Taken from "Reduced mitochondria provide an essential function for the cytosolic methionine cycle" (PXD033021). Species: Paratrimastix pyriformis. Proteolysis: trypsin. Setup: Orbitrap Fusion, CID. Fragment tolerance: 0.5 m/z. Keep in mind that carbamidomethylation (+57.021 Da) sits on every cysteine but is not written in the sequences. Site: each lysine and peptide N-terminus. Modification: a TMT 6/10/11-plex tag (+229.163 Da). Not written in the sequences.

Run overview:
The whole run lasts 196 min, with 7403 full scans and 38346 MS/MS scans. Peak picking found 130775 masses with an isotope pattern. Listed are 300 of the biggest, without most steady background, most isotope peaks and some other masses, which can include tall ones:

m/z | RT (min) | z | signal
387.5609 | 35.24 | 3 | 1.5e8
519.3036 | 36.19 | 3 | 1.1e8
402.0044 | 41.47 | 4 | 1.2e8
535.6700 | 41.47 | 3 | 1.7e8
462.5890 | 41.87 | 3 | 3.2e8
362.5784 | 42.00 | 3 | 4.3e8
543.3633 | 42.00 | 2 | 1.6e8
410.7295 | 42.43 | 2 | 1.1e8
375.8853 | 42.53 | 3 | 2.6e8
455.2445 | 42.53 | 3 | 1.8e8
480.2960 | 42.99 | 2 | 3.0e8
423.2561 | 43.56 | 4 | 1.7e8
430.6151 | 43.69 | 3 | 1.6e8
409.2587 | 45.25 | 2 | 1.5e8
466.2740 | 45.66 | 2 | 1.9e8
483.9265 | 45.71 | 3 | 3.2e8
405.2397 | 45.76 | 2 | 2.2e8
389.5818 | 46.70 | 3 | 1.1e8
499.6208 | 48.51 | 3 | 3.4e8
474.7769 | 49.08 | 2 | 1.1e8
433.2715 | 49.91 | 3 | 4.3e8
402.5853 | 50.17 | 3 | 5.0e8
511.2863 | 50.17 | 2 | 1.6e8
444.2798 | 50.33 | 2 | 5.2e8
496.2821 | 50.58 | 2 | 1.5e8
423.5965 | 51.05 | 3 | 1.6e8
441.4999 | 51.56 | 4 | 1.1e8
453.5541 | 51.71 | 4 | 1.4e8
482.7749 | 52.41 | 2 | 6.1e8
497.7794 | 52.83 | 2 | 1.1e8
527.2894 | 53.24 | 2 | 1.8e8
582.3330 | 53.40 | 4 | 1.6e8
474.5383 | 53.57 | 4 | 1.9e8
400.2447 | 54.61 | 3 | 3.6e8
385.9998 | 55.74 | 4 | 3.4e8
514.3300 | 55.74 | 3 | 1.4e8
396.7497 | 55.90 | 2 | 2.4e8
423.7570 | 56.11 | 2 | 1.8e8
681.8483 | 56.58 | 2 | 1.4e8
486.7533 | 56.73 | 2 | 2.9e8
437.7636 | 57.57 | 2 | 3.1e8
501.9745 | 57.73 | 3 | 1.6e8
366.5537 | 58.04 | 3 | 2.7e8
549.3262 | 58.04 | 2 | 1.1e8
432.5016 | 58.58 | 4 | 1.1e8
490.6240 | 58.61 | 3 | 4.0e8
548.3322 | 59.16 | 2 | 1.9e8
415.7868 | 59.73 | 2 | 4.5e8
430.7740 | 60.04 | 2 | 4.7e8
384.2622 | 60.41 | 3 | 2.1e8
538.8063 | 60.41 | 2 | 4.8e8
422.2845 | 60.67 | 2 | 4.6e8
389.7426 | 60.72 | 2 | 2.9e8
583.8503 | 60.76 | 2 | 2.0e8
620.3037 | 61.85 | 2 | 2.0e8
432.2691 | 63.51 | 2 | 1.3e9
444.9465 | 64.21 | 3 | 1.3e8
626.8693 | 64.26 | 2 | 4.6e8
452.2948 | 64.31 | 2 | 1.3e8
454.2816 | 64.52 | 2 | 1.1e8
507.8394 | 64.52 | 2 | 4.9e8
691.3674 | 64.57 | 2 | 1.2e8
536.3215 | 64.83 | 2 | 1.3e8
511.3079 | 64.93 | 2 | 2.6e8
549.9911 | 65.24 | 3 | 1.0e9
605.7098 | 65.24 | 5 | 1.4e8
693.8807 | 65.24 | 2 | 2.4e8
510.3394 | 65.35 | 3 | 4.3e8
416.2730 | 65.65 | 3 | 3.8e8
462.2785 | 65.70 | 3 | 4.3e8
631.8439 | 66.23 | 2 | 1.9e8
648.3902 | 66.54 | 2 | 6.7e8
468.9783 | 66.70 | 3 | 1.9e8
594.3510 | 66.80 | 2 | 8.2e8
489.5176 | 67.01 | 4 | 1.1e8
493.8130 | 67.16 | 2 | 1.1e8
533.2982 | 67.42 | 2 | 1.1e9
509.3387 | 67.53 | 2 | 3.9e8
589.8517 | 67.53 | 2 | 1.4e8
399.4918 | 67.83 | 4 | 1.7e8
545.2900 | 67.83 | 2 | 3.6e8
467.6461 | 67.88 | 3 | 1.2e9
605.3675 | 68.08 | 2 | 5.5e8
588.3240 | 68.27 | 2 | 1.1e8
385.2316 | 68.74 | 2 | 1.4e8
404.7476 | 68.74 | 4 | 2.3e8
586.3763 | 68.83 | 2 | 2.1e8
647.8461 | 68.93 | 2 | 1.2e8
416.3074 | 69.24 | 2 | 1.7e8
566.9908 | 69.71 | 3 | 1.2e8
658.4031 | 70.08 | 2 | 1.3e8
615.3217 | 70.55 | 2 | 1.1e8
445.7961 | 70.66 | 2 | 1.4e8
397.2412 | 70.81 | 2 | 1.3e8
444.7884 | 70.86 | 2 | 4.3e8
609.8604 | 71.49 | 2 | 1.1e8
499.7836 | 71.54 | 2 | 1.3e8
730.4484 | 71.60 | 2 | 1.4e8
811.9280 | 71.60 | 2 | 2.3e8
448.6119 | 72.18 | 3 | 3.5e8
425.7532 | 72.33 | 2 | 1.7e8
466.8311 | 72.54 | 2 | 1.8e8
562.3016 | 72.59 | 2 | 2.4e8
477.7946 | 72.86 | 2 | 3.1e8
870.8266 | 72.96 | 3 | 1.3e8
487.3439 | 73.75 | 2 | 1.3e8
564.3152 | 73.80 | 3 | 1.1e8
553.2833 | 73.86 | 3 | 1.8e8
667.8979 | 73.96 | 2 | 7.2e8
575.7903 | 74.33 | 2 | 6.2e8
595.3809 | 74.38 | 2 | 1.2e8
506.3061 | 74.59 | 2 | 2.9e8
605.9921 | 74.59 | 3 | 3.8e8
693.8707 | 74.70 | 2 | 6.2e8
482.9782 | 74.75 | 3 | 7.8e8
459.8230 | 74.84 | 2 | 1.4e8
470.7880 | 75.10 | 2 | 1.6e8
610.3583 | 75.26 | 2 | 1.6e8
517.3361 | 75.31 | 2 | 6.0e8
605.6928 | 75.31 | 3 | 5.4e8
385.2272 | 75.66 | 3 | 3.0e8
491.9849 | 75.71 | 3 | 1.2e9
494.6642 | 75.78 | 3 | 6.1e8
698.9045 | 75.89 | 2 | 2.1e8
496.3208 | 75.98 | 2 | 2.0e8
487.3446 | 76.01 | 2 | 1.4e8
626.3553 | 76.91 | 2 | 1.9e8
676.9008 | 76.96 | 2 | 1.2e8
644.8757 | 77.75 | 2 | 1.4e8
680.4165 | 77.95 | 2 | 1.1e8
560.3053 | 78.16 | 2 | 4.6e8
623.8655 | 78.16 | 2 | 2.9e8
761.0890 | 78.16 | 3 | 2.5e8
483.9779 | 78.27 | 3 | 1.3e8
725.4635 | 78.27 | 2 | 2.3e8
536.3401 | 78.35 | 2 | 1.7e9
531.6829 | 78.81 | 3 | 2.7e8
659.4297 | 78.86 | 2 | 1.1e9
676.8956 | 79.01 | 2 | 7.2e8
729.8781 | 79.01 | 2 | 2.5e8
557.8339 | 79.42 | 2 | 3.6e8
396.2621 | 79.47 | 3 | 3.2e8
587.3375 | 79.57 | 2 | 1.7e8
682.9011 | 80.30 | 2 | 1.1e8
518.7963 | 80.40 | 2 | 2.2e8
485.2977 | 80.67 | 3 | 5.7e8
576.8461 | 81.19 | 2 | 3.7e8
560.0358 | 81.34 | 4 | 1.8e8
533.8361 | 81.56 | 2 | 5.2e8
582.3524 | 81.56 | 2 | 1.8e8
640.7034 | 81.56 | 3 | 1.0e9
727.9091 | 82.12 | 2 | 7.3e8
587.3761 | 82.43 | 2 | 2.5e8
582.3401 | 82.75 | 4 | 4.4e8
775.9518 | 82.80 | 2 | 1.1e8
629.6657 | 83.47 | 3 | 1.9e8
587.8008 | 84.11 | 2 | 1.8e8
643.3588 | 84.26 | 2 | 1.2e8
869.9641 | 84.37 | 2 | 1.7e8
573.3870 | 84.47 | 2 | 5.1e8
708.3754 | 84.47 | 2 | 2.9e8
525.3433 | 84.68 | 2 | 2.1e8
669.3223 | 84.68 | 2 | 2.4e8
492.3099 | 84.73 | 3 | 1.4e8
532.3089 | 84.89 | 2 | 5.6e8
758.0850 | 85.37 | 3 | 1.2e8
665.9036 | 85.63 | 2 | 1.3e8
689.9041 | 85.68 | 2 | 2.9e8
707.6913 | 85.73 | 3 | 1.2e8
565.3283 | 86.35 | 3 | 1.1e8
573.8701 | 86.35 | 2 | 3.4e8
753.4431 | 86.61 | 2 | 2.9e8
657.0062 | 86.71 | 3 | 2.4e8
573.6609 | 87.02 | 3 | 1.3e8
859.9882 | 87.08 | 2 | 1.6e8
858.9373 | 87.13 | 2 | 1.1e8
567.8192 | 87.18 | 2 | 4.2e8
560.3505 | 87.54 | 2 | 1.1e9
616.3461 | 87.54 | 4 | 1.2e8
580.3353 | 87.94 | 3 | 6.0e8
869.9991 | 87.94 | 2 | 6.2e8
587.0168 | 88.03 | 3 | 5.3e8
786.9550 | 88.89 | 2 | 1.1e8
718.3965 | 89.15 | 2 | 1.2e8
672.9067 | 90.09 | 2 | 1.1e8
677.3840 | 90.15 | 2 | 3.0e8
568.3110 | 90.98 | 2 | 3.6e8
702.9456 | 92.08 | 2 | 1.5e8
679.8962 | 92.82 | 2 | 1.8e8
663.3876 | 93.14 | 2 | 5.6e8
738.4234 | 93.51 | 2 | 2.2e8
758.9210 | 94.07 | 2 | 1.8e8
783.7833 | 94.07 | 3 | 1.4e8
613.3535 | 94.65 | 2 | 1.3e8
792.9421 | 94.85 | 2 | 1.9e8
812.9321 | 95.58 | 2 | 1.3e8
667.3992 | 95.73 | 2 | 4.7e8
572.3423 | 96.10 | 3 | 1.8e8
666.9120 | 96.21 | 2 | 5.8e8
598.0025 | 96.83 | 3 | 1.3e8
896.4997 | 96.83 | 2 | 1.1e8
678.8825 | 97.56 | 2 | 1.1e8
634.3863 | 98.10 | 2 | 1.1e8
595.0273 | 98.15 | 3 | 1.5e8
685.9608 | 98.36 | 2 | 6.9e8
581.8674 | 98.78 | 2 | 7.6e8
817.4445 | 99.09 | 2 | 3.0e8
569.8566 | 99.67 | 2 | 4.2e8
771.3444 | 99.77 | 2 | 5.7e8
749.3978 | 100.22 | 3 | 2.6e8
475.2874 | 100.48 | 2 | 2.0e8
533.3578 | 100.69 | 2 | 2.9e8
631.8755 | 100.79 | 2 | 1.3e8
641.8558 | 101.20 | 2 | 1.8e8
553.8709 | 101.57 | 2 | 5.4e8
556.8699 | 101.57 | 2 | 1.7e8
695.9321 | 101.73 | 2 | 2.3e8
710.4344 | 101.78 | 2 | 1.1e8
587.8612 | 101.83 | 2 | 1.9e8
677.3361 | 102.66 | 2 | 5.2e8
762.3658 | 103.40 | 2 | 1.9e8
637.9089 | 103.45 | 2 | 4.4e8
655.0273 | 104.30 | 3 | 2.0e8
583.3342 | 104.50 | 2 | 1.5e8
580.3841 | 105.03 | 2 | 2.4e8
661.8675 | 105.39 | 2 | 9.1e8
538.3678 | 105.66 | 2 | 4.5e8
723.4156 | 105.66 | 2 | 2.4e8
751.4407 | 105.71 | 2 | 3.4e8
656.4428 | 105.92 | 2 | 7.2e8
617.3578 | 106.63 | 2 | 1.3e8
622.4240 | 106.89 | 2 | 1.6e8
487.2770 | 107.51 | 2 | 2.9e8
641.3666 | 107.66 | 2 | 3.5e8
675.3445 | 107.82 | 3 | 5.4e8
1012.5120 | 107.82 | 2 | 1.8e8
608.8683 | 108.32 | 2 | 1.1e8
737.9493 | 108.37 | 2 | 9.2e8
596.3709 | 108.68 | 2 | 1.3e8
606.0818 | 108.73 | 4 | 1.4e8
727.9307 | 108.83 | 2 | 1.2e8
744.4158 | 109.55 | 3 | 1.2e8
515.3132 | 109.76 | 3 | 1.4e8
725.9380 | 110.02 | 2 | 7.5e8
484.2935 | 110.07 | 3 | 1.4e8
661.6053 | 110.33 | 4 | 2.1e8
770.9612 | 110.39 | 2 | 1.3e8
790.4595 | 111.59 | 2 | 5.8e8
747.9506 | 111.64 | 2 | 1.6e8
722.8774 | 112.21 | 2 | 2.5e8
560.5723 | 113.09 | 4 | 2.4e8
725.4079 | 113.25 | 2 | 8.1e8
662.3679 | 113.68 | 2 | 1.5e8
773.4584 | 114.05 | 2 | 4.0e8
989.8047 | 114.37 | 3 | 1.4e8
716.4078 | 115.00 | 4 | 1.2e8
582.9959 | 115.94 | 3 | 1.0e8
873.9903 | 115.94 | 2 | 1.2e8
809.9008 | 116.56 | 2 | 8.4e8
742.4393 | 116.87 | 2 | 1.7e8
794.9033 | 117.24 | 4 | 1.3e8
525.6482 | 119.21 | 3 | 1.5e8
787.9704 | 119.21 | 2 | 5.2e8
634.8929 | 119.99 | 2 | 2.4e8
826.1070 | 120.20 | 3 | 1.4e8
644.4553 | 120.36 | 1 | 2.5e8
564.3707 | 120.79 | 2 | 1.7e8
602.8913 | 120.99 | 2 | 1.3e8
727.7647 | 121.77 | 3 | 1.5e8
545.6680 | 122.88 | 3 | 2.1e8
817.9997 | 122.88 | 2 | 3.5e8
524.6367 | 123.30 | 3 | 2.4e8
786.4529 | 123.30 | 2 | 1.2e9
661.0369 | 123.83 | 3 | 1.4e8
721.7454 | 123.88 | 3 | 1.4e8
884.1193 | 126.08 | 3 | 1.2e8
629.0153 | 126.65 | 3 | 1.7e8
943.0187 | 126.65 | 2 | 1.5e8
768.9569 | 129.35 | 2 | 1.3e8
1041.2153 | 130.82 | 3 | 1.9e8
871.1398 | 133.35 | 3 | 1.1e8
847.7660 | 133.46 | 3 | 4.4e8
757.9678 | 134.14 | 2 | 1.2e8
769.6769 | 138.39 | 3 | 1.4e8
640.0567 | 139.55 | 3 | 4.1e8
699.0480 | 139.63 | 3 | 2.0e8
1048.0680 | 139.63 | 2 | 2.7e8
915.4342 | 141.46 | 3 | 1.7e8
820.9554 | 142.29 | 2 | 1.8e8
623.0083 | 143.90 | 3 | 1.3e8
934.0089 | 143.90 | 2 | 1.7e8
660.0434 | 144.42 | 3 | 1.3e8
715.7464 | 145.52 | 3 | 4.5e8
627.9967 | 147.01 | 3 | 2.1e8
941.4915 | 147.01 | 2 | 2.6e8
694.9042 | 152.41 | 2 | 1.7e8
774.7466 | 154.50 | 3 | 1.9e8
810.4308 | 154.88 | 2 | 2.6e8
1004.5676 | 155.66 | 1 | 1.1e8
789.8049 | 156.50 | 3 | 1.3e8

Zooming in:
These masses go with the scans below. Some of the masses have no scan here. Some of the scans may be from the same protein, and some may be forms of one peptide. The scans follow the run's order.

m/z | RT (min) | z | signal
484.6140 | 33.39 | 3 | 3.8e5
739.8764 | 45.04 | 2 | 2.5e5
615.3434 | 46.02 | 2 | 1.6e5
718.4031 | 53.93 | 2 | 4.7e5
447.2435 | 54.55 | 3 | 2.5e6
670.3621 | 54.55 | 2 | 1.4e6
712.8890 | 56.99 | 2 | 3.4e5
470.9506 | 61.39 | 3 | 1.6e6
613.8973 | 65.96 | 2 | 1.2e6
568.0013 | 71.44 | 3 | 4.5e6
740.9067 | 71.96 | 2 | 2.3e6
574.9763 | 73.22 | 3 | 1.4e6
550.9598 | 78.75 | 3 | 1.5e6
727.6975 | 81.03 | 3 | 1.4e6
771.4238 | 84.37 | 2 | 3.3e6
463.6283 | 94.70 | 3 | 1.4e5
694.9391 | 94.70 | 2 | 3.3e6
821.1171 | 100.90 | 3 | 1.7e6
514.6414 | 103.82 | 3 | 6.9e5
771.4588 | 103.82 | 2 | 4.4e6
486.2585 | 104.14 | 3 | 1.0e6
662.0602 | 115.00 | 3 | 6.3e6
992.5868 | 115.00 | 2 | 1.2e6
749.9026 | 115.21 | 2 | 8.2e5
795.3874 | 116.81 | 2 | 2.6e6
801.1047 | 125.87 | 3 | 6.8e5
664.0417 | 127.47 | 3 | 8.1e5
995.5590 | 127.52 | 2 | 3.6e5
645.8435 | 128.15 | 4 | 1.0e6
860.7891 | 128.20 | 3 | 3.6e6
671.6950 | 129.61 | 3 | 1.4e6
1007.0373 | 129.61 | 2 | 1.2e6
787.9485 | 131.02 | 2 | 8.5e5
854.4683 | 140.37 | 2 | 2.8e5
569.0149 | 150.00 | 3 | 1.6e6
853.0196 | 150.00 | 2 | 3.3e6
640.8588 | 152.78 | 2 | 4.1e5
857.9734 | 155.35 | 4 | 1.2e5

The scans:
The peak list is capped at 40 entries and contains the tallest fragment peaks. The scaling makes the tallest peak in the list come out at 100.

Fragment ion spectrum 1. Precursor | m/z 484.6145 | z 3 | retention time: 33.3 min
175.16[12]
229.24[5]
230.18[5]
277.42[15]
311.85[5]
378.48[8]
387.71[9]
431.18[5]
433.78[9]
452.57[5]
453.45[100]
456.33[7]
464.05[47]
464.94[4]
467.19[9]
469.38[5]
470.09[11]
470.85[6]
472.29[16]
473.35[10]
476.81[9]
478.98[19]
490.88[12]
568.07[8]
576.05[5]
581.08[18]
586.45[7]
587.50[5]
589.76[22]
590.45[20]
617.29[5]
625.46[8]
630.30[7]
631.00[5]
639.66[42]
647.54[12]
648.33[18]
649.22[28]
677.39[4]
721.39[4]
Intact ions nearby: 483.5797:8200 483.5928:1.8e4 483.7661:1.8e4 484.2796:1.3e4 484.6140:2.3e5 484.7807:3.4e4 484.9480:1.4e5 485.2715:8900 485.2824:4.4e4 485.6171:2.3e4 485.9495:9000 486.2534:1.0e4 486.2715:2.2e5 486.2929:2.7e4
Annotation:
175.16  y(1)
433.78  b(6)++
456.33  b(2)-NH3
472.29  y(4)
478.98  parent-H2O+++
581.08  b(9)-H2O++
586.45  y(5)
589.76  b(9)++
639.66  b(10)++
Candidate peptides:
  SRPPAQNPTVR (secure, 99%)
Protein: 1-phosphatidylinositol-3-phosphate 5-kinase (PAPYR_8462, A0ABQ8UHQ3)

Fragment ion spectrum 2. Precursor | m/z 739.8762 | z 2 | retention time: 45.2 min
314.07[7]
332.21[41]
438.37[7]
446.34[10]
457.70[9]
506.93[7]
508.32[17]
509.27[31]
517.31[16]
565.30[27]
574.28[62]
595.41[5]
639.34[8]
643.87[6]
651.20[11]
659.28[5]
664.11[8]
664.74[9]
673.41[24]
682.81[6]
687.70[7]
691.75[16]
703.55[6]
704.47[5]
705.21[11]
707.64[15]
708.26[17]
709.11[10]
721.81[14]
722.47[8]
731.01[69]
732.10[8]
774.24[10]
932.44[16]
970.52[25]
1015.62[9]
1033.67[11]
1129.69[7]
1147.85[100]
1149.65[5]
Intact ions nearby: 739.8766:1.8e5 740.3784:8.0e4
Annotation:
314.07  y(3)-H2O
332.21  y(3)
438.37  b(2)
446.34  y(4)
509.27  b(3)
517.31  b(9)++
574.28  b(10)++
673.41  b(12)++
703.55  b(5)
705.21  y(7)
731.01  parent-H2O++
932.44  b(8)
970.52  y(10)
1015.62  b(9)-H2O
1033.67  b(9)
1129.69  b(10)-H2O
1147.85  b(10)
Candidate peptides:
  AHAPPASATNPTD (secure, 99%)
Protein: Uncharacterized protein (PAPYR_3091, A0ABQ8UR82)

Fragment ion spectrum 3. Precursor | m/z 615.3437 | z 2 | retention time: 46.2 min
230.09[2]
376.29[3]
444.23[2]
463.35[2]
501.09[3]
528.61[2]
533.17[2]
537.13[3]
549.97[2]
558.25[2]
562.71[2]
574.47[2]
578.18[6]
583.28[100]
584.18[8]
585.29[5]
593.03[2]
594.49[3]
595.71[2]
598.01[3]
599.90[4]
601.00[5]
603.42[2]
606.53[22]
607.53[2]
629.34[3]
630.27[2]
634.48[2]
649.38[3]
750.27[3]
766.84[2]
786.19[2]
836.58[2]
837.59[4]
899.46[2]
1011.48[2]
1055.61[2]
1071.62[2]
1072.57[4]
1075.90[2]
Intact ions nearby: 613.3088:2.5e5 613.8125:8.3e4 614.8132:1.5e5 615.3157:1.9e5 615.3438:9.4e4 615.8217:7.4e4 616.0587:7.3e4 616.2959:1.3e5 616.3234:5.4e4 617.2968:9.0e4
Annotation:
501.09  b(3)
558.25  b(4)
583.28  y(6)-H2O
584.18  y(6)-H2O iso1
606.53  parent-H2O++
629.34  b(5)
899.46  y(10)
1055.61  b(10)
Candidate peptides:
  TLGGAPGGNTR (favoured, 70%)
Protein: Deleted in lung and esophageal cancer protein 1 (PAPYR_3888, A0ABQ8UNX1), if the peptide is right

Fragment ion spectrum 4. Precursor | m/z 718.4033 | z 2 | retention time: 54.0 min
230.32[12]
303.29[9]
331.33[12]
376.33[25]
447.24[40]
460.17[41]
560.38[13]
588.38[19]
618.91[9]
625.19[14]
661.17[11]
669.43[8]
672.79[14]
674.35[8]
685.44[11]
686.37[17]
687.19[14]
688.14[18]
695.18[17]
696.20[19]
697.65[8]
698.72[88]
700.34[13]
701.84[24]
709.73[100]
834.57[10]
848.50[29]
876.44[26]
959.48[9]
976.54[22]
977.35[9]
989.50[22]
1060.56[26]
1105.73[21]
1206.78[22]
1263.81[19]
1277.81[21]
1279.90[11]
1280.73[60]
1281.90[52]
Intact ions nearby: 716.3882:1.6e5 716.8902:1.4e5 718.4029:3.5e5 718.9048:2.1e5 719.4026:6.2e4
Annotation:
303.29  a(1)
331.33  b(1)
376.33  y(1)
447.24  y(2)
460.17  b(2)
560.38  y(3) or a(3)
588.38  b(3)
709.73  parent-H2O++
848.50  y(5)
876.44  b(5)
959.48  y(6)-NH3
976.54  y(6)
977.35  y(6) iso1
989.50  b(6)
1060.56  b(7)
1105.73  y(7)
Candidate peptides:
  TEQQCIAK (secure, 99%)
Protein: DnaJ subfamily C member 2 (PAPYR_7162, A0ABQ8UIU4)

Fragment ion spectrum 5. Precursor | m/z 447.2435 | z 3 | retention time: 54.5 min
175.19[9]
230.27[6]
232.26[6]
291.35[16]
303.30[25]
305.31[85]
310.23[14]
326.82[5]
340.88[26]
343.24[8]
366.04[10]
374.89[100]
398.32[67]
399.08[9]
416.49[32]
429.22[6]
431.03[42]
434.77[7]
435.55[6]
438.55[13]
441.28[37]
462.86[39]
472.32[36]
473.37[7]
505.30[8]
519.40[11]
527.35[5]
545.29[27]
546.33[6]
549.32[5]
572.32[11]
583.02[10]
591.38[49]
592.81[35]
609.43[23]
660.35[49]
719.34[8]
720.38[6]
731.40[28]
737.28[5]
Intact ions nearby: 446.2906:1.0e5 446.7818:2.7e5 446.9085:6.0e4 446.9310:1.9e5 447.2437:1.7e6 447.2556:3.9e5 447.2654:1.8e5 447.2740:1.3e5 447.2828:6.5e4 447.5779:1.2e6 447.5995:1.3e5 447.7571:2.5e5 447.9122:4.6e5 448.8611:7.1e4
Annotation:
175.19  y(1)
232.26  y(2)
303.30  y(3)
305.31  b(3)++
340.88  b(4)++
343.24  b(1)
366.04  y(7)++
398.32  b(5)++ or y(4)-H2O
416.49  y(4)
434.77  y(8)++
441.28  parent-H2O+++
462.86  b(6)++
472.32  b(2)
473.37  b(2) iso1
519.40  b(7)++
527.35  y(5)-H2O
545.29  y(5)
546.33  y(5) iso1
591.38  b(3)-H2O
609.43  b(3)
660.35  y(6)
731.40  y(7)
Candidate peptides:
  LEHADEIAGR (secure, 99%)
Protein: DEAD-box ATP-dependent RNA helicase 28 (PAPYR_582, A0ABQ8UTZ3)

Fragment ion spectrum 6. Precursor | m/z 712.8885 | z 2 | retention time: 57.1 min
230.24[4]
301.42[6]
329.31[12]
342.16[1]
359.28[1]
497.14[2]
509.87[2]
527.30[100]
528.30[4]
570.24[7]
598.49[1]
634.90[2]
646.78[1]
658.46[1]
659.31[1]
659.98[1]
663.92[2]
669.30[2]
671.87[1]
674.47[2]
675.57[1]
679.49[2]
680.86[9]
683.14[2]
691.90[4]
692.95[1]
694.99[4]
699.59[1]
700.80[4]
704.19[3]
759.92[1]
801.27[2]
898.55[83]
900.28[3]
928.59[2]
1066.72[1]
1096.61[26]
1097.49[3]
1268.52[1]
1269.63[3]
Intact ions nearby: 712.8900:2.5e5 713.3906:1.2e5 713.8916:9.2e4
Annotation:
301.42  a(1)
329.31  b(1)
359.28  y(3)
497.14  b(3)
527.30  y(5)
528.30  y(5) iso1
570.24  a(4)
704.19  parent-H2O++
898.55  b(8)
1096.61  y(12)
1097.49  y(12) iso1
Candidate peptides:
  VPATAGGDPAPSR (probable, 95%)
Protein: 1-phosphatidylinositol-3-phosphate 5-kinase (PAPYR_8462, A0ABQ8UHQ3)

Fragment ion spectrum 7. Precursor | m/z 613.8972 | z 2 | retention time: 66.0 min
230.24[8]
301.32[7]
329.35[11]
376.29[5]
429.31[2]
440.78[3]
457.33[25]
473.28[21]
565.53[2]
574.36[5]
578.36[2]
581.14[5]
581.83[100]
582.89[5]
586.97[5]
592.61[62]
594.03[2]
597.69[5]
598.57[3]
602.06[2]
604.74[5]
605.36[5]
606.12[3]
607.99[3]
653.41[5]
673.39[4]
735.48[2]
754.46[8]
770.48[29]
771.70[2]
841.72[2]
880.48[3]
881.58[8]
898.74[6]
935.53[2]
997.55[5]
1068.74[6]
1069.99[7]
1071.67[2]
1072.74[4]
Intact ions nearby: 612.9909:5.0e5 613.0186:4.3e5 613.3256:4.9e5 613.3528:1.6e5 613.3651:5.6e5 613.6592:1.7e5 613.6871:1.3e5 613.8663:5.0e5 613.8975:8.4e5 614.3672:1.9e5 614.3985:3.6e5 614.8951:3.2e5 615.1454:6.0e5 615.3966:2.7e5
Annotation:
301.32  a(1)
329.35  b(1)
376.29  y(1)
429.31  a(2)
440.78  y(6)-H2O++
457.33  b(2)
473.28  y(2)
574.36  y(3)
653.41  b(4)
673.39  y(4)
754.46  b(5)
770.48  y(5)
880.48  y(6)-H2O
881.58  y(6)-NH3
Candidate peptides:
  VQPVTPK (secure, 99%)
Protein: Syntaxin 18 (PAPYR_8581, A0ABQ8UAE3)

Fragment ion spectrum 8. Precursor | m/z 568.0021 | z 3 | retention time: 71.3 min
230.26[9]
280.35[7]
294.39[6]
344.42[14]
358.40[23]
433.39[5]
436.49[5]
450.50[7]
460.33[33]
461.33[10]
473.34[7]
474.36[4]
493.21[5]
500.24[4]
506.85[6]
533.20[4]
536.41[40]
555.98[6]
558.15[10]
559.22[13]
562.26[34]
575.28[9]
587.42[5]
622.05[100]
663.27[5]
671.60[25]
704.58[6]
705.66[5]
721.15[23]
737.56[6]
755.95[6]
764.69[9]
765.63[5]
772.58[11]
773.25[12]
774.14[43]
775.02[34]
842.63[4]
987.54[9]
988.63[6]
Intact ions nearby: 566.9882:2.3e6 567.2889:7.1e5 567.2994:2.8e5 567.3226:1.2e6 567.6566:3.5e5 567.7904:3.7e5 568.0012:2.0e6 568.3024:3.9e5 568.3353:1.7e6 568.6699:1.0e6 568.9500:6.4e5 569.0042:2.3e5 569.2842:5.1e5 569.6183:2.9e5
Annotation:
294.39  b(1)++
358.40  b(2)++
450.50  b(4)++
460.33  y(4)
461.33  y(4) iso1
506.85  b(5)++
558.15  y(10)++
562.26  parent-H2O+++
575.28  y(5)
587.42  b(1)
622.05  b(7)++
671.60  b(8)++
721.15  b(9)++
764.69  b(10)++
987.54  y(9)
988.63  y(9) iso1
Candidate peptides:
  KQPSLDDVVSR (secure, 99%)
Protein: DEAD-box ATP-dependent RNA helicase 28 (PAPYR_582, A0ABQ8UTZ3)

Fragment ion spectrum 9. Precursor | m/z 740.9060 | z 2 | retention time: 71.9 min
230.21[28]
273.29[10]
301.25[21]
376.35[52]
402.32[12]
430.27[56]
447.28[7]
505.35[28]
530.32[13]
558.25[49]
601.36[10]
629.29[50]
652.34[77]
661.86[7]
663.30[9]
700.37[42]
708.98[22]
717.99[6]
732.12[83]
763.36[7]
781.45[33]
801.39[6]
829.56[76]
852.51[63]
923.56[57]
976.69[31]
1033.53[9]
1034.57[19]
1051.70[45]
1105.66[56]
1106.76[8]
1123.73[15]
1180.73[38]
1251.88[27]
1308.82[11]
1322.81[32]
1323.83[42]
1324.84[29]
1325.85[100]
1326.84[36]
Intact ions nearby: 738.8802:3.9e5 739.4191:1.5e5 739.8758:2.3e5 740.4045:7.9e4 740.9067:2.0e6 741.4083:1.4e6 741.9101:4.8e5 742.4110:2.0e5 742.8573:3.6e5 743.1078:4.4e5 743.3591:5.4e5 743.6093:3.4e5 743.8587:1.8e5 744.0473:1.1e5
Annotation:
273.29  a(1)
301.25  b(1)
376.35  y(1)
402.32  a(2)
430.27  b(2)
505.35  y(2)
530.32  a(3)
558.25  b(3)
601.36  a(4)
629.29  b(4)
652.34  y(3)
700.37  b(5)
732.12  parent-H2O++
763.36  y(4)-H2O
781.45  y(4)
801.39  a(6)
829.56  b(6)
852.51  y(5)
923.56  y(6)
976.69  b(7)
1033.53  y(7)-H2O
1034.57  y(7)-NH3
1051.70  y(7)
1105.66  b(8)
1106.76  b(8) iso1
1180.73  y(8)
Candidate peptides:
  AEQAAEFEK (secure, 99%)
Protein: 1-phosphatidylinositol-3-phosphate 5-kinase (PAPYR_8462, A0ABQ8UHQ3)

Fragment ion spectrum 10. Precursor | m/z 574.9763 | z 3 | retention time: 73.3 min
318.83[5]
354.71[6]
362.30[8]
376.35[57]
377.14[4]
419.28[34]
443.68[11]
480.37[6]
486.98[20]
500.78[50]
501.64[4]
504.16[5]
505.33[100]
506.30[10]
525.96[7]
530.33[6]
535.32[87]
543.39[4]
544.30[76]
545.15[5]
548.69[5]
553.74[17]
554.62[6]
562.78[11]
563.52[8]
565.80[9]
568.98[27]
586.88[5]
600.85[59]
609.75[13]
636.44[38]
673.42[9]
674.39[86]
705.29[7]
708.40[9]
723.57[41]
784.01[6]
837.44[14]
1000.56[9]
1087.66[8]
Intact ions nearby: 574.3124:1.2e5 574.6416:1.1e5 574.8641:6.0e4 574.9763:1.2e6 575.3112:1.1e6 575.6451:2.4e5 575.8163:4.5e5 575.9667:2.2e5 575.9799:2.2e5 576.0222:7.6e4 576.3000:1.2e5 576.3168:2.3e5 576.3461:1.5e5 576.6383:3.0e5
Annotation:
318.83  y(3)++
354.71  b(4)++
362.30  y(4)++
376.35  y(1)
419.28  b(5)++
443.68  y(5)++
480.37  b(2)
500.78  b(6)++
505.33  y(2)
506.30  y(2) iso1
535.32  b(7)-H2O++
544.30  b(7)++
568.98  parent-H2O+++
600.85  b(8)-H2O++
609.75  b(8)++
636.44  y(3)
674.39  b(9)++
708.40  b(4)
723.57  y(4)
837.44  b(5)
1000.56  b(6)
1087.66  b(7)
Candidate peptides:
  HIVEEYSMEK (secure, 99%)
Protein: Uncharacterized protein (PAPYR_1766, A0ABQ8UR90)

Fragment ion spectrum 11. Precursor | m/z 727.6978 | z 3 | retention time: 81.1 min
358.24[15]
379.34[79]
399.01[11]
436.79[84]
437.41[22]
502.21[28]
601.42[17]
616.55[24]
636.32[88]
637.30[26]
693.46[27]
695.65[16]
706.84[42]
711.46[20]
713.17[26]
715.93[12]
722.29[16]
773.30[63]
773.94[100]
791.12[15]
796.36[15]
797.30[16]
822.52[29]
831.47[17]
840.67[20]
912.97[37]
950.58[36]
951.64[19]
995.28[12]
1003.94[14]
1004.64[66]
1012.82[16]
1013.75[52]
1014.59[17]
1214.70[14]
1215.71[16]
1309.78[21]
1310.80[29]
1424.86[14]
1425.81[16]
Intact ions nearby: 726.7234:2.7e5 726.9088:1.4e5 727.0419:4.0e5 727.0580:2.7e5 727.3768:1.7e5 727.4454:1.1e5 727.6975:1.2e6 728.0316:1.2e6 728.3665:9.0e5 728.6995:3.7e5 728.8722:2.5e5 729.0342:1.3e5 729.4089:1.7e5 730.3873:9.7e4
Annotation:
358.24  b(1)
379.34  y(6)++ or y(9)+++
436.79  y(7)++
502.21  y(4)
601.42  y(5)
616.55  y(10)++
636.32  b(3)
637.30  b(3) iso1
713.17  b(10)++
773.30  y(13)++
791.12  b(11)++
822.52  b(5)
840.67  b(12)++
950.58  b(6)
951.64  b(6) iso1
995.28  b(15)-H2O++
1003.94  b(15)++
1214.70  y(10)-NH3
1309.78  b(9)
1424.86  b(10)
Candidate peptides:
  QYDSVQPFDDRVPTER (secure, 99%)
Protein: DnaJ subfamily C member 2 (PAPYR_7162, A0ABQ8UIU4)

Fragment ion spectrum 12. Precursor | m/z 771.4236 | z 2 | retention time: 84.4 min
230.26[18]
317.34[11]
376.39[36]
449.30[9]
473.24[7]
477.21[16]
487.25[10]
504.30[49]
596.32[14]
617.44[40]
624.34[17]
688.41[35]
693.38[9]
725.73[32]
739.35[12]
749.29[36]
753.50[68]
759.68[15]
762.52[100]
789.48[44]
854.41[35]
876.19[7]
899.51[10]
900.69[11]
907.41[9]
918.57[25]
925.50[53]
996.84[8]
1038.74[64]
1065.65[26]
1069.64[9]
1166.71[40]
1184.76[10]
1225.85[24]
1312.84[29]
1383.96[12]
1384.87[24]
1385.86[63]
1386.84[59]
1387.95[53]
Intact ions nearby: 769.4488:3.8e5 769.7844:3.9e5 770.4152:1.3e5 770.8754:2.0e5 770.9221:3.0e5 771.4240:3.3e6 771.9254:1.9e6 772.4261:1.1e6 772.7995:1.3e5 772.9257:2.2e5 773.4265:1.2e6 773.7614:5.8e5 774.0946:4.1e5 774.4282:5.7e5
Annotation:
317.34  b(1)
376.39  y(1)
449.30  a(2)
477.21  b(2)
487.25  y(2)-NH3
504.30  y(2)
596.32  a(3)
617.44  y(3)
624.34  b(3)
688.41  y(4)
753.50  b(4)
762.52  parent-H2O++
789.48  y(5)
854.41  b(5)
900.69  y(6)-H2O
907.41  b(6)-H2O
918.57  y(6)
925.50  b(6)
1038.74  b(7)
1065.65  y(7)
1166.71  b(8)
1225.85  y(8)
Candidate peptides:
  SCFETAIQK (secure, 99%)
Protein: Tetratricopeptide repeat protein 5 (PAPYR_3771, A0ABQ8URR5)

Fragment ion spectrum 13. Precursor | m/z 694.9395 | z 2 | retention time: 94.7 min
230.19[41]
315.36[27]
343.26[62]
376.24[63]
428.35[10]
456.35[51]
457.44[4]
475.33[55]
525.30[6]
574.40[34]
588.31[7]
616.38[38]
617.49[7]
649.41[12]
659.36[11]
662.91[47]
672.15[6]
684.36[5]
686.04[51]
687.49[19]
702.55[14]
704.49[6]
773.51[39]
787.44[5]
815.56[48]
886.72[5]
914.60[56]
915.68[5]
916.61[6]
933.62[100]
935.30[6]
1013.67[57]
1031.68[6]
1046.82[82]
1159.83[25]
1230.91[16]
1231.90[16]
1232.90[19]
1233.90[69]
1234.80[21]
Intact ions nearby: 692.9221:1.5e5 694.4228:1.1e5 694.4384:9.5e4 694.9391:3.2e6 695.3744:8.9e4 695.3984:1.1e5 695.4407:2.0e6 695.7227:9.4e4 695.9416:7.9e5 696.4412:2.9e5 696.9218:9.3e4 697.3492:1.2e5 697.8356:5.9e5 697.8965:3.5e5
Annotation:
315.36  a(1)
343.26  b(1)
376.24  y(1)
428.35  a(2)
456.35  b(2)
475.33  y(2)
574.40  y(3)
588.31  a(3)
616.38  b(3)
617.49  b(3) iso1
659.36  a(4)
686.04  parent-H2O++
687.49  b(4)
702.55  y(4)
773.51  y(5)
787.44  a(5)
815.56  b(5)
886.72  a(6)
914.60  b(6)
915.68  b(6) iso1
916.61  y(6)-NH3
933.62  y(6)
1013.67  b(7)
1046.82  y(7)
Candidate peptides:
  LICAQVVK (secure, 99%)
Protein: COMM domain-containing protein (PAPYR_2134, A0ABQ8URS3)

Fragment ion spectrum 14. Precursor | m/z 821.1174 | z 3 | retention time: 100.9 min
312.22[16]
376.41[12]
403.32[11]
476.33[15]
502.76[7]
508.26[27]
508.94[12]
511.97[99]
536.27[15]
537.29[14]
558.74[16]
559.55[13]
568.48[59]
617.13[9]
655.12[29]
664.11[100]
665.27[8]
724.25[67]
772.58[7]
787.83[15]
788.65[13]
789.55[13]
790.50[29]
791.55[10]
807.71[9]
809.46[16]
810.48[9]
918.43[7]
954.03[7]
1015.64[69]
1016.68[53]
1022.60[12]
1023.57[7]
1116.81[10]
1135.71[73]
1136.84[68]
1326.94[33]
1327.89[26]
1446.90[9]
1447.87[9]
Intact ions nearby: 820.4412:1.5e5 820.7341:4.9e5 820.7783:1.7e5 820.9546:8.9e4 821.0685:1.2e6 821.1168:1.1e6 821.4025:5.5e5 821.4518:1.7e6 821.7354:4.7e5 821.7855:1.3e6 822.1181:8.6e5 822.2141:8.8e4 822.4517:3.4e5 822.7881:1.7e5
Annotation:
376.41  y(1)
476.33  b(7)++
511.97  b(8)++
568.48  b(9)++
617.13  b(10)++
655.12  y(10)-H2O++
664.11  y(10)++
724.25  b(12)++
790.50  y(5)
791.55  y(5) iso1
918.43  y(6)
1015.64  y(7)
1016.68  y(7) iso1
1022.60  b(8)
1023.57  b(8) iso1
1116.81  y(8)
1135.71  b(9)
1326.94  y(10)
1327.89  y(10) iso1
1446.90  b(12)
1447.87  b(12) iso1
Candidate peptides:
  GNTYSAQALPLTPQPDTTK (secure, 99%)
Protein: Flagellar radial spoke protein 3 (PAPYR_2867, A0ABQ8UPC0)

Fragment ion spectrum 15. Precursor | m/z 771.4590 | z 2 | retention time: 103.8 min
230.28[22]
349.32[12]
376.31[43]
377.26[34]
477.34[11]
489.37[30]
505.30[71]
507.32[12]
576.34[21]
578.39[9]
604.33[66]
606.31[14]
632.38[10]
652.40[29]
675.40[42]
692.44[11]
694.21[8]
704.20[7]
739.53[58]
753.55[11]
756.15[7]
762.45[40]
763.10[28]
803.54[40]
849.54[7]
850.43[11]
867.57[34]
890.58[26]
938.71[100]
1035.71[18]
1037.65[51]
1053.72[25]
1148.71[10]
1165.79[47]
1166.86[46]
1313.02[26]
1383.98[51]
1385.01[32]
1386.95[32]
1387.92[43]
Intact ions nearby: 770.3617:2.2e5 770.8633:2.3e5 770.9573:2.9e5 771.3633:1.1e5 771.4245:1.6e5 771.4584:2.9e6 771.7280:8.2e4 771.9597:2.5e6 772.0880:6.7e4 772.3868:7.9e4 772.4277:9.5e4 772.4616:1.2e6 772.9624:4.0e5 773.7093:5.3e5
Annotation:
349.32  a(1)
376.31  y(1)
477.34  a(2)
489.37  y(2)
505.30  b(2)
576.34  a(3)
604.33  b(3)
652.40  y(3)
675.40  b(4)
739.53  y(4)
762.45  parent-H2O++
803.54  b(5)
849.54  y(5)-H2O
850.43  y(5)-NH3
867.57  y(5)
890.58  b(6)
938.71  y(6)
1035.71  b(7)-H2O
1037.65  y(7)
1053.72  b(7)
1148.71  b(8)-H2O or y(8)-NH3
1165.79  y(8)
Candidate peptides:
  FQVAQSYLK (secure, 99%)
Protein: DnaJ subfamily C member 2 (PAPYR_7162, A0ABQ8UIU4)

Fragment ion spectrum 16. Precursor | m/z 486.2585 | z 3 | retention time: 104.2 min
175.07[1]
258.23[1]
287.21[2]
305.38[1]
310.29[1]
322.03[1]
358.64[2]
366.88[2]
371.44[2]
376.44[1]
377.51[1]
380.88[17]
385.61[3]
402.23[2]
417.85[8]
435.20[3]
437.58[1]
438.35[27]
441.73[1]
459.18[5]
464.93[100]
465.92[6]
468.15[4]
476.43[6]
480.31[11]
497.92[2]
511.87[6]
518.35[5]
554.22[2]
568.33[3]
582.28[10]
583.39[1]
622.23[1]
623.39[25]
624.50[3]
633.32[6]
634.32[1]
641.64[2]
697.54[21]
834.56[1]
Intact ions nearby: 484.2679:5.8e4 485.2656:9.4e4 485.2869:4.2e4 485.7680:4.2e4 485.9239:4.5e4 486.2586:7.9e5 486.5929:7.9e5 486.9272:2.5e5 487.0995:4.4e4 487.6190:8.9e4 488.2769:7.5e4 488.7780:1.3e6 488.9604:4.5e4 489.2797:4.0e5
Annotation:
380.88  b(4)++
417.85  y(6)++
435.20  y(3)
438.35  b(5)++
476.43  b(2)
480.31  parent-H2O+++
511.87  b(6)++
568.33  b(7)++
582.28  y(4)
583.39  y(4) iso1
623.39  b(3)
624.50  b(3) iso1
697.54  y(5)
Candidate peptides:
  FVFHDFIM[+15.9949]R (secure, 99%)
Protein: Uncharacterized protein (PAPYR_4412, A0ABQ8UPM6)

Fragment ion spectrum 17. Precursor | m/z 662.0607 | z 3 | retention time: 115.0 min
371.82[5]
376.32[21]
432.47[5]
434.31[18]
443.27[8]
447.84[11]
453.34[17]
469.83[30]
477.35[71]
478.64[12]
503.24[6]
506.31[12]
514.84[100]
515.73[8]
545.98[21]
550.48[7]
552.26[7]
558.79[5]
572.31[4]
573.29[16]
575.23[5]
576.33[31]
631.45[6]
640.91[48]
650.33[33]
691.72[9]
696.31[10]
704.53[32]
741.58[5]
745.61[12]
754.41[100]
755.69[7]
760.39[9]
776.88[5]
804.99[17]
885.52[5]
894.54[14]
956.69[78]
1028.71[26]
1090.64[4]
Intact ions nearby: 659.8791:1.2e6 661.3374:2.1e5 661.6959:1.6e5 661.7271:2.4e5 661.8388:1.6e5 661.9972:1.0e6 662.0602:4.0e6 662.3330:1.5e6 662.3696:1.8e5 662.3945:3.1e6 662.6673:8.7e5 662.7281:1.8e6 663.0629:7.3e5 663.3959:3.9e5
Annotation:
376.32  y(1)
432.47  a(2)
469.83  b(7)-H2O++
477.35  y(2)
478.64  b(7)++
506.31  y(7)-NH3++ or y(7)-H2O++
514.84  y(7)++
550.48  y(8)++
573.29  b(3)
576.33  y(3)
640.91  b(10)++
704.53  y(4)
745.61  b(12)-H2O++
754.41  b(12)++
804.99  b(13)++
885.52  b(6)
956.69  b(7)
1028.71  y(7)
Candidate peptides:
  VMLPNTAPNLQVTK (secure, 99%)
Protein: Brix domain (PAPYR_10526, A0ABQ8U9Y7)

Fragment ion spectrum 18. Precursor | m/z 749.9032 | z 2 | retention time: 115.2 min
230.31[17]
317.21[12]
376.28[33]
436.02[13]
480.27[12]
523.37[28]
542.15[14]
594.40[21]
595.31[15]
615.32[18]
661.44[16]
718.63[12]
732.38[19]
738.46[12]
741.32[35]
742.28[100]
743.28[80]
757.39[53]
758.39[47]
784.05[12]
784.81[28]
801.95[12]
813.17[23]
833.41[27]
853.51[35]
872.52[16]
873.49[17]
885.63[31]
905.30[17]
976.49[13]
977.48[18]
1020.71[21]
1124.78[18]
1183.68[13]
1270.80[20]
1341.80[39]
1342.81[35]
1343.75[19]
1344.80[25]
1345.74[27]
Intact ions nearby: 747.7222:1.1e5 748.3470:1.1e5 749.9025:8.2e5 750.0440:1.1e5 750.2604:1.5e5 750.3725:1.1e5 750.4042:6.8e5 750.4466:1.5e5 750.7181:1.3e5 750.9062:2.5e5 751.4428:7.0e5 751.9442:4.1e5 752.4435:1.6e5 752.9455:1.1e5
Annotation:
317.21  b(1)
376.28  y(1)
480.27  b(2)
523.37  y(2)
594.40  y(3)
741.32  parent-H2O++
742.28  b(4)
757.39  y(4)
872.52  y(5)
905.30  b(5)
976.49  b(6)
Candidate peptides:
  SYFDYAFK (secure, 99%)
Protein: Uncharacterized protein (PAPYR_4412, A0ABQ8UPM6)

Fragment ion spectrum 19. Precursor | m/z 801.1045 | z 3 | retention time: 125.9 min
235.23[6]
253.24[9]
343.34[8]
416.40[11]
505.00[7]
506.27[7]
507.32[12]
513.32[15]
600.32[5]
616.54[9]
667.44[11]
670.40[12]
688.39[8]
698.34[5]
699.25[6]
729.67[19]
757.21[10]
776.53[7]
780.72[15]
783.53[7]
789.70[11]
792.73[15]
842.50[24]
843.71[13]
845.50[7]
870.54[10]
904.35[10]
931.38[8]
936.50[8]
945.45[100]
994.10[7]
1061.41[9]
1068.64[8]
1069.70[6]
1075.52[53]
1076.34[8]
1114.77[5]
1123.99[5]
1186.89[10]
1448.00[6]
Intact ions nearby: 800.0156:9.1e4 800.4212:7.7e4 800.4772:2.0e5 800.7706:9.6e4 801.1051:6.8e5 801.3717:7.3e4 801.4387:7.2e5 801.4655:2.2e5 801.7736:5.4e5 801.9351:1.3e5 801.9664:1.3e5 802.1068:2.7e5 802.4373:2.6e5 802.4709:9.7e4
Annotation:
235.23  y(2)-H2O
253.24  y(2)
416.40  b(1) or y(3)
513.32  y(4)
600.32  b(3)
616.54  b(8)++
667.44  y(9)++
729.67  b(4)
780.72  y(11)++
842.50  b(5)
870.54  y(5)
945.45  b(12)++
1068.64  b(7)
1069.70  b(7) iso1
1075.52  b(14)++
1114.77  b(15)-H2O++
1123.99  b(15)++
Candidate peptides:
  WALELPEYNSVKPYPH (secure, 99%)
Protein: Uncharacterized protein (PAPYR_4412, A0ABQ8UPM6)

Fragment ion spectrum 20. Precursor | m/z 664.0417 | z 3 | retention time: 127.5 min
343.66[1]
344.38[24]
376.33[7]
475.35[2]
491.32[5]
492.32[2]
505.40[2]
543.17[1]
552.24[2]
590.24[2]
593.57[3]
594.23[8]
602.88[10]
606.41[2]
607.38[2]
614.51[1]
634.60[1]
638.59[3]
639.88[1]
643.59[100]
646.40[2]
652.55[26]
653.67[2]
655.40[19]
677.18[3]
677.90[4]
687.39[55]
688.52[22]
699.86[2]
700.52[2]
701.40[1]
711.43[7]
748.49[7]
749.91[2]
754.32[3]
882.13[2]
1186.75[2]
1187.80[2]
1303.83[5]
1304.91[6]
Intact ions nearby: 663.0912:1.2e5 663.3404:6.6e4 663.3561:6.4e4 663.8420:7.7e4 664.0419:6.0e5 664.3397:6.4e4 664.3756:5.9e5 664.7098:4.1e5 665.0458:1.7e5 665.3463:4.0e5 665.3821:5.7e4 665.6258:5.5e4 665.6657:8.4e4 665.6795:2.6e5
Annotation:
344.38  y(4)++
376.33  y(1)
491.32  y(2)
590.24  y(3)
602.88  b(8)++
643.59  b(9)-H2O++
652.55  b(9)++
687.39  y(4)
688.52  y(4) iso1
1303.83  b(9)
Candidate peptides:
  LMVWNTETVPVDK (probable, 90%)
Protein: Uncharacterized protein (PAPYR_1766, A0ABQ8UR90)

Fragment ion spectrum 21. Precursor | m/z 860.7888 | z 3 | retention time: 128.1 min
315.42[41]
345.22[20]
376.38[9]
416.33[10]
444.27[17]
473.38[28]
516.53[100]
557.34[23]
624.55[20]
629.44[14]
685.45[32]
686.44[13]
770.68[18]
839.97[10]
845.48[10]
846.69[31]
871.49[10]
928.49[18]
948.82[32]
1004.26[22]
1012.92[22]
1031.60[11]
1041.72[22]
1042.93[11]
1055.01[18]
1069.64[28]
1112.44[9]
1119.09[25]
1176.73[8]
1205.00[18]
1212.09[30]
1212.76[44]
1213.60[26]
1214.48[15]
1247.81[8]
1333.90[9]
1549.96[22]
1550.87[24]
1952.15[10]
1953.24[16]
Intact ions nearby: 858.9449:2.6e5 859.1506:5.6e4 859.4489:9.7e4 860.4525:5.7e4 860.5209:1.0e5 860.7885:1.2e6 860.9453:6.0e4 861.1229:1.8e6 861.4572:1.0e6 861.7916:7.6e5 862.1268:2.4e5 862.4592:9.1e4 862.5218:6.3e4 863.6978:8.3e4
Annotation:
315.42  y(3)++
345.22  b(1)
376.38  y(1)
416.33  a(2)
444.27  b(2)
473.38  y(2)
516.53  y(6)++
557.34  b(3)
624.55  y(8)++
629.44  y(3)
685.45  b(4)
686.44  b(4) iso1
770.68  y(10)++
845.48  y(5)
846.69  y(12)-H2O++
871.49  b(5)
928.49  b(6)
948.82  y(13)++
1012.92  y(14)++
1031.60  y(6)
1041.72  b(7)
1055.01  b(15)++
1247.81  y(8)
1333.90  b(9)
1549.96  b(11)
1550.87  b(11) iso1
1952.15  b(14)
Candidate peptides:
  DVIQWGIYETDWTDRPK (secure, 99%)
Protein: Uncharacterized protein (PAPYR_4412, A0ABQ8UPM6)

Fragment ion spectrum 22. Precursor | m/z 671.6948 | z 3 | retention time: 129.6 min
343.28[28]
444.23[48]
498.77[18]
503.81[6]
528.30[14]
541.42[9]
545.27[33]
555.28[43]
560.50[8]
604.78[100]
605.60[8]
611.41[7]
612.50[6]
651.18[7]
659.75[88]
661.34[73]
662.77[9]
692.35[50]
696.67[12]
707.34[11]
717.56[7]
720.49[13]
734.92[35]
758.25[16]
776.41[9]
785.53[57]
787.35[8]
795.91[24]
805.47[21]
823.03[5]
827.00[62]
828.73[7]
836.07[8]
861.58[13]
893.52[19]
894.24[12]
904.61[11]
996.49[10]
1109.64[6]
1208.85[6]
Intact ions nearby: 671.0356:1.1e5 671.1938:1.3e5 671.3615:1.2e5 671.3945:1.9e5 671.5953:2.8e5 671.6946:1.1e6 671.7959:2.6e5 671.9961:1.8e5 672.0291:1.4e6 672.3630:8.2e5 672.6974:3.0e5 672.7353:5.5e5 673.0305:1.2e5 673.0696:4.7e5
Annotation:
343.28  y(3)
444.23  y(4)
498.77  b(6)++
528.30  y(5)-NH3
545.27  y(5)
555.28  b(7)++
604.78  b(8)++
661.34  b(9)++
692.35  y(6)
734.92  b(10)++
776.41  b(11)-H2O++
785.53  b(11)++
805.47  y(7)
827.00  b(12)-H2O++
836.07  b(12)++
904.61  y(8)
996.49  b(6)
1109.64  b(7)
Candidate peptides:
  TFTCQEIVLFTTPAR (secure, 99%)
Protein: Uncharacterized protein (PAPYR_4412, A0ABQ8UPM6)

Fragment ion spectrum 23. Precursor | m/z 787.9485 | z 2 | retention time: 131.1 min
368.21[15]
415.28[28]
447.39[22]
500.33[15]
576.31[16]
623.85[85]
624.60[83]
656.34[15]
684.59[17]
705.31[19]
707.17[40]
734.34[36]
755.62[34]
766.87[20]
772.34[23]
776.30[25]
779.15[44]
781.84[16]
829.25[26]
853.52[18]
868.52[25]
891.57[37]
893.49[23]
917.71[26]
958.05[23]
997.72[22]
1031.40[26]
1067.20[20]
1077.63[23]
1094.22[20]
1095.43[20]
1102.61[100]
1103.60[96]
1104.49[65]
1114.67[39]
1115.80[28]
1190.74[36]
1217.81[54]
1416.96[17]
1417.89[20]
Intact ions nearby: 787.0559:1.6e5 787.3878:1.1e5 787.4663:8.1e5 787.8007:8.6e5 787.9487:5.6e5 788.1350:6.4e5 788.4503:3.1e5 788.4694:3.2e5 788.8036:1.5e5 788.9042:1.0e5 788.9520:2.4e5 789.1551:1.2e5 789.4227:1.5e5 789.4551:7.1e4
Annotation:
368.21  y(3)-NH3
415.28  b(2)
684.59  y(5)
707.17  b(4)
755.62  y(6)
779.15  parent-H2O++
868.52  y(7)
891.57  b(6)
997.72  y(8)
1077.63  b(7)
1190.74  b(8)
1217.81  y(10)
Candidate peptides:
  QGYEIAWLPIR (secure, 99%)
Protein: Uncharacterized protein (PAPYR_4412, A0ABQ8UPM6)

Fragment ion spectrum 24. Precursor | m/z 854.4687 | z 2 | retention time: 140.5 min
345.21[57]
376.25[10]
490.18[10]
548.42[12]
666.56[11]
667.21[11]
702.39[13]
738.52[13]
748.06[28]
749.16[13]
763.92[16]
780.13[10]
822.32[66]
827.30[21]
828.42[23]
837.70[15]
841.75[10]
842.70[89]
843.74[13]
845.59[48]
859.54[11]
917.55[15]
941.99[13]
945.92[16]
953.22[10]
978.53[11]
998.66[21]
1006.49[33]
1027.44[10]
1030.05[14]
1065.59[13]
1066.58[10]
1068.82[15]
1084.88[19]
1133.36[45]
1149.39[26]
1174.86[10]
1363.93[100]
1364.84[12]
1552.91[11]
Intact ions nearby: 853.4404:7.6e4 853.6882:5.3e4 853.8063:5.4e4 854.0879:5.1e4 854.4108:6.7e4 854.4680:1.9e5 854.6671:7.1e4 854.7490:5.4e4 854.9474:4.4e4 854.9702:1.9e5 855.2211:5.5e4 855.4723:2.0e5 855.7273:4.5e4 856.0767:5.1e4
Annotation:
345.21  b(1)
702.39  y(6) or a(5)
845.59  parent-H2O++
859.54  b(6)
978.53  y(8)
1006.49  b(7)
1065.59  y(9)
1066.58  y(9) iso1
1363.93  y(12)
1364.84  y(12) iso1
Candidate peptides:
  N[+0.9840]GQLSEFPAVIFR (probable, 95%)
Protein: 1-phosphatidylinositol-3-phosphate 5-kinase (PAPYR_8462, A0ABQ8UHQ3)

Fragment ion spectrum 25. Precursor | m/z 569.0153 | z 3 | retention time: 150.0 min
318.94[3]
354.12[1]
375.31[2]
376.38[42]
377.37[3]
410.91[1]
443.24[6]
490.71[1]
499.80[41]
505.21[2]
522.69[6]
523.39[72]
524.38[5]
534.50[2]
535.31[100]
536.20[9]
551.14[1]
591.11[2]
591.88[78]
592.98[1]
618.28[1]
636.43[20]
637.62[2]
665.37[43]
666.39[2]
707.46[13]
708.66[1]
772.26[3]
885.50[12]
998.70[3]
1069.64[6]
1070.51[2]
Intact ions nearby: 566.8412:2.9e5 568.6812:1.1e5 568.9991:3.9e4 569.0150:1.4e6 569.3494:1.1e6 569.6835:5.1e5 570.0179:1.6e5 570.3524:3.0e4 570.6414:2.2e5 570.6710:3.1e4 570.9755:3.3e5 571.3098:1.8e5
Annotation:
318.94  y(3)++
376.38  y(1)
377.37  y(1) iso1
499.80  b(7)++
523.39  y(2)
524.38  y(2) iso1
535.31  b(8)++
591.88  b(9)++
636.43  y(3)
637.62  y(3) iso1
665.37  b(10)++
707.46  y(4)
885.50  b(6)
998.70  b(7)
1069.64  b(8)
1070.51  b(8) iso1
Candidate peptides:
  QLDGELIALFK (secure, 99%)
Protein: 1-phosphatidylinositol-3-phosphate 5-kinase (PAPYR_8462, A0ABQ8UHQ3)

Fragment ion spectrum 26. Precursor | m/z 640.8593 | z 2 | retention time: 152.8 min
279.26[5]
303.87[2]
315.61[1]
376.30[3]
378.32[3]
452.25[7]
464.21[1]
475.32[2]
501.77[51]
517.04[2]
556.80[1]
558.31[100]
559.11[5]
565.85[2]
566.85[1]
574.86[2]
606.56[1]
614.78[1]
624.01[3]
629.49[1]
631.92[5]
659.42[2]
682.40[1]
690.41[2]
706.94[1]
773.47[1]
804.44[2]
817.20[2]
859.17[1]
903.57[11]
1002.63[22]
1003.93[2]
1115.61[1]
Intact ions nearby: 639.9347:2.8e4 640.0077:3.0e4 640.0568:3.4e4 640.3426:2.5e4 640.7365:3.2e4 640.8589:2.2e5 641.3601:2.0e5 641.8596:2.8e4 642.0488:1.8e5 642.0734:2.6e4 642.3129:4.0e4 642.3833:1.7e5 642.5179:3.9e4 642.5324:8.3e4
Annotation:
279.26  y(2)
378.32  y(3)
631.92  parent-H2O++
690.41  b(4)
804.44  b(6)
903.57  b(7)
1002.63  b(8)
Candidate peptides:
  SFPEGGVVIF (secure, 99%)
Protein: DEAD-box ATP-dependent RNA helicase 28 (PAPYR_582, A0ABQ8UTZ3)

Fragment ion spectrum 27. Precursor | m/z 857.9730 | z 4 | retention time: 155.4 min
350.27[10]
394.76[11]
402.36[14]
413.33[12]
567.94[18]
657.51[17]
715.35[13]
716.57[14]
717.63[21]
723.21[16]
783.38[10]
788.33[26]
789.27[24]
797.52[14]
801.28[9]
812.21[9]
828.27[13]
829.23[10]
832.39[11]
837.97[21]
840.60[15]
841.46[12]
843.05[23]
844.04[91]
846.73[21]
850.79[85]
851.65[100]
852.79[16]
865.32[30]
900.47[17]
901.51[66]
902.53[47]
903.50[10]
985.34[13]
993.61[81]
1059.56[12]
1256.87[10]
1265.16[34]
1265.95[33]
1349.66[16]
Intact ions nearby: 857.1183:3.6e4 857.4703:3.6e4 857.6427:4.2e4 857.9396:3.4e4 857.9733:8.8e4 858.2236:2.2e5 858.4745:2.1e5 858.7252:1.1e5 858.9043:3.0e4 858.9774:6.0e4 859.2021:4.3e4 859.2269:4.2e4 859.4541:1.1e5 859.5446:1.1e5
Annotation:
394.76  b(6)++
402.36  b(2) or y(4)++
657.51  b(10)++
716.57  y(8)++
717.63  b(5)
788.33  b(6)
865.32  b(14)++
900.47  y(5)
901.51  b(7)
902.53  b(7) iso1
1265.16  b(20)++ or y(18)++
Candidate peptides:
  GDPFAALPEWMGNIPATSSKPLQWK (probable, 90%)
Protein: Uncharacterized protein (PAPYR_4412, A0ABQ8UPM6)

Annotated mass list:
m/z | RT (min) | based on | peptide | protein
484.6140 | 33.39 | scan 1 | SRPPAQNPTVR | 1-phosphatidylinositol-3-phosphate 5-kinase (A0ABQ8UHQ3)
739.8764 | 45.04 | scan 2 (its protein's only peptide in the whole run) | AHAPPASATNPTD | Uncharacterized protein (A0ABQ8UR82) (rests on one peptide)
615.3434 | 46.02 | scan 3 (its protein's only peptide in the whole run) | TLGGAPGGNTR (uncertain) | Deleted in lung and esophageal cancer protein 1 (A0ABQ8UNX1), if the peptide is right (rests on one peptide)
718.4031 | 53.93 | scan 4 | TEQQCIAK | DnaJ subfamily C member 2 (A0ABQ8UIU4)
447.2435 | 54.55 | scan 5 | LEHADEIAGR | DEAD-box ATP-dependent RNA helicase 28 (A0ABQ8UTZ3)
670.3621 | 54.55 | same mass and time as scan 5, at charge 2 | LEHADEIAGR | DEAD-box ATP-dependent RNA helicase 28 (A0ABQ8UTZ3)
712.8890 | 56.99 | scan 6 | VPATAGGDPAPSR | 1-phosphatidylinositol-3-phosphate 5-kinase (A0ABQ8UHQ3)
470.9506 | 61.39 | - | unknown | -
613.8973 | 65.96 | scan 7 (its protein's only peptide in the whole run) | VQPVTPK | Syntaxin 18 (A0ABQ8UAE3) (rests on one peptide)
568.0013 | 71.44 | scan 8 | KQPSLDDVVSR | DEAD-box ATP-dependent RNA helicase 28 (A0ABQ8UTZ3)
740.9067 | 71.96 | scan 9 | AEQAAEFEK | 1-phosphatidylinositol-3-phosphate 5-kinase (A0ABQ8UHQ3)
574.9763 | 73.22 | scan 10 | HIVEEYSMEK | Uncharacterized protein (A0ABQ8UR90)
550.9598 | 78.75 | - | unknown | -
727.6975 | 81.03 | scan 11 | QYDSVQPFDDRVPTER | DnaJ subfamily C member 2 (A0ABQ8UIU4)
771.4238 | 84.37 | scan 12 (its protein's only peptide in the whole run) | SCFETAIQK | Tetratricopeptide repeat protein 5 (A0ABQ8URR5) (rests on one peptide)
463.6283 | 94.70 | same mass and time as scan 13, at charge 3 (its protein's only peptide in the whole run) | LICAQVVK | COMM domain-containing protein (A0ABQ8URS3) (rests on one peptide)
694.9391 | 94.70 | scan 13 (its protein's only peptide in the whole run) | LICAQVVK | COMM domain-containing protein (A0ABQ8URS3) (rests on one peptide)
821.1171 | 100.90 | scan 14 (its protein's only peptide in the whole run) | GNTYSAQALPLTPQPDTTK | Flagellar radial spoke protein 3 (A0ABQ8UPC0) (rests on one peptide)
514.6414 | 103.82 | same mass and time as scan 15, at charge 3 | FQVAQSYLK | DnaJ subfamily C member 2 (A0ABQ8UIU4)
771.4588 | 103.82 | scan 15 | FQVAQSYLK | DnaJ subfamily C member 2 (A0ABQ8UIU4)
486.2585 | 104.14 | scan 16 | FVFHDFIM[+15.9949]R | Uncharacterized protein (A0ABQ8UPM6)
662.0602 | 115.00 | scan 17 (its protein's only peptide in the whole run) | VMLPNTAPNLQVTK | Brix domain (A0ABQ8U9Y7) (rests on one peptide)
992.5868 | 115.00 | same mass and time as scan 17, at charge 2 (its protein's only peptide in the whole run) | VMLPNTAPNLQVTK | Brix domain (A0ABQ8U9Y7) (rests on one peptide)
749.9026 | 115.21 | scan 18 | SYFDYAFK | Uncharacterized protein (A0ABQ8UPM6)
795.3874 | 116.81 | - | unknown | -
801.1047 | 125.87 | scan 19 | WALELPEYNSVKPYPH | Uncharacterized protein (A0ABQ8UPM6)
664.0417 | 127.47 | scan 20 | LMVWNTETVPVDK | Uncharacterized protein (A0ABQ8UR90)
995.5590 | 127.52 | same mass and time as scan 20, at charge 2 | LMVWNTETVPVDK | Uncharacterized protein (A0ABQ8UR90)
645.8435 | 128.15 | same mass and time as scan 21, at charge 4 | DVIQWGIYETDWTDRPK | Uncharacterized protein (A0ABQ8UPM6)
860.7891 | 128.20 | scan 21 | DVIQWGIYETDWTDRPK | Uncharacterized protein (A0ABQ8UPM6)
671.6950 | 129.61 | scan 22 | TFTCQEIVLFTTPAR | Uncharacterized protein (A0ABQ8UPM6)
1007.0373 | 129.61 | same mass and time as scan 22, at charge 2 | TFTCQEIVLFTTPAR | Uncharacterized protein (A0ABQ8UPM6)
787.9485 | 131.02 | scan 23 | QGYEIAWLPIR | Uncharacterized protein (A0ABQ8UPM6)
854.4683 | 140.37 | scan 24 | N[+0.9840]GQLSEFPAVIFR | 1-phosphatidylinositol-3-phosphate 5-kinase (A0ABQ8UHQ3)
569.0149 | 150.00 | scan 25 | QLDGELIALFK | 1-phosphatidylinositol-3-phosphate 5-kinase (A0ABQ8UHQ3)
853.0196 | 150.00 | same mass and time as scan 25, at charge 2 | QLDGELIALFK | 1-phosphatidylinositol-3-phosphate 5-kinase (A0ABQ8UHQ3)
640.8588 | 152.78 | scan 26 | SFPEGGVVIF | DEAD-box ATP-dependent RNA helicase 28 (A0ABQ8UTZ3)
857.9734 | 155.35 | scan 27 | GDPFAALPEWMGNIPATSSKPLQWK | Uncharacterized protein (A0ABQ8UPM6)

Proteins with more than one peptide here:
- Scans 1, 6, 9, 24 and 25: 5 peptides of 1-phosphatidylinositol-3-phosphate 5-kinase (PAPYR_8462, A0ABQ8UHQ3). These scans cover residues 190-202, 2386-2394, 2397-2409, 2439-2449 and 2489-2499 of its 2588 residues.
- Scans 4, 11 and 15: 3 peptides of DnaJ subfamily C member 2 (PAPYR_7162, A0ABQ8UIU4). These scans cover residues 9-17, 517-532 and 890-897 of its 1146 residues.
- Scans 5, 8 and 26: 3 peptides of DEAD-box ATP-dependent RNA helicase 28 (PAPYR_582, A0ABQ8UTZ3). These scans cover residues 119-129, 447-456 and 631-640 of its 813 residues.
- Scans 10 and 20: 2 peptides of Uncharacterized protein (PAPYR_1766, A0ABQ8UR90). These scans cover residues 76-88 and 1048-1057 of its 1503 residues.
- Scans 16, 18, 19, 21, 22, 23 and 27: 7 peptides of Uncharacterized protein (PAPYR_4412, A0ABQ8UPM6). These scans cover residues 75-99, 128-151, 215-222, 308-318, 471-487 and 508-523 of its 542 residues.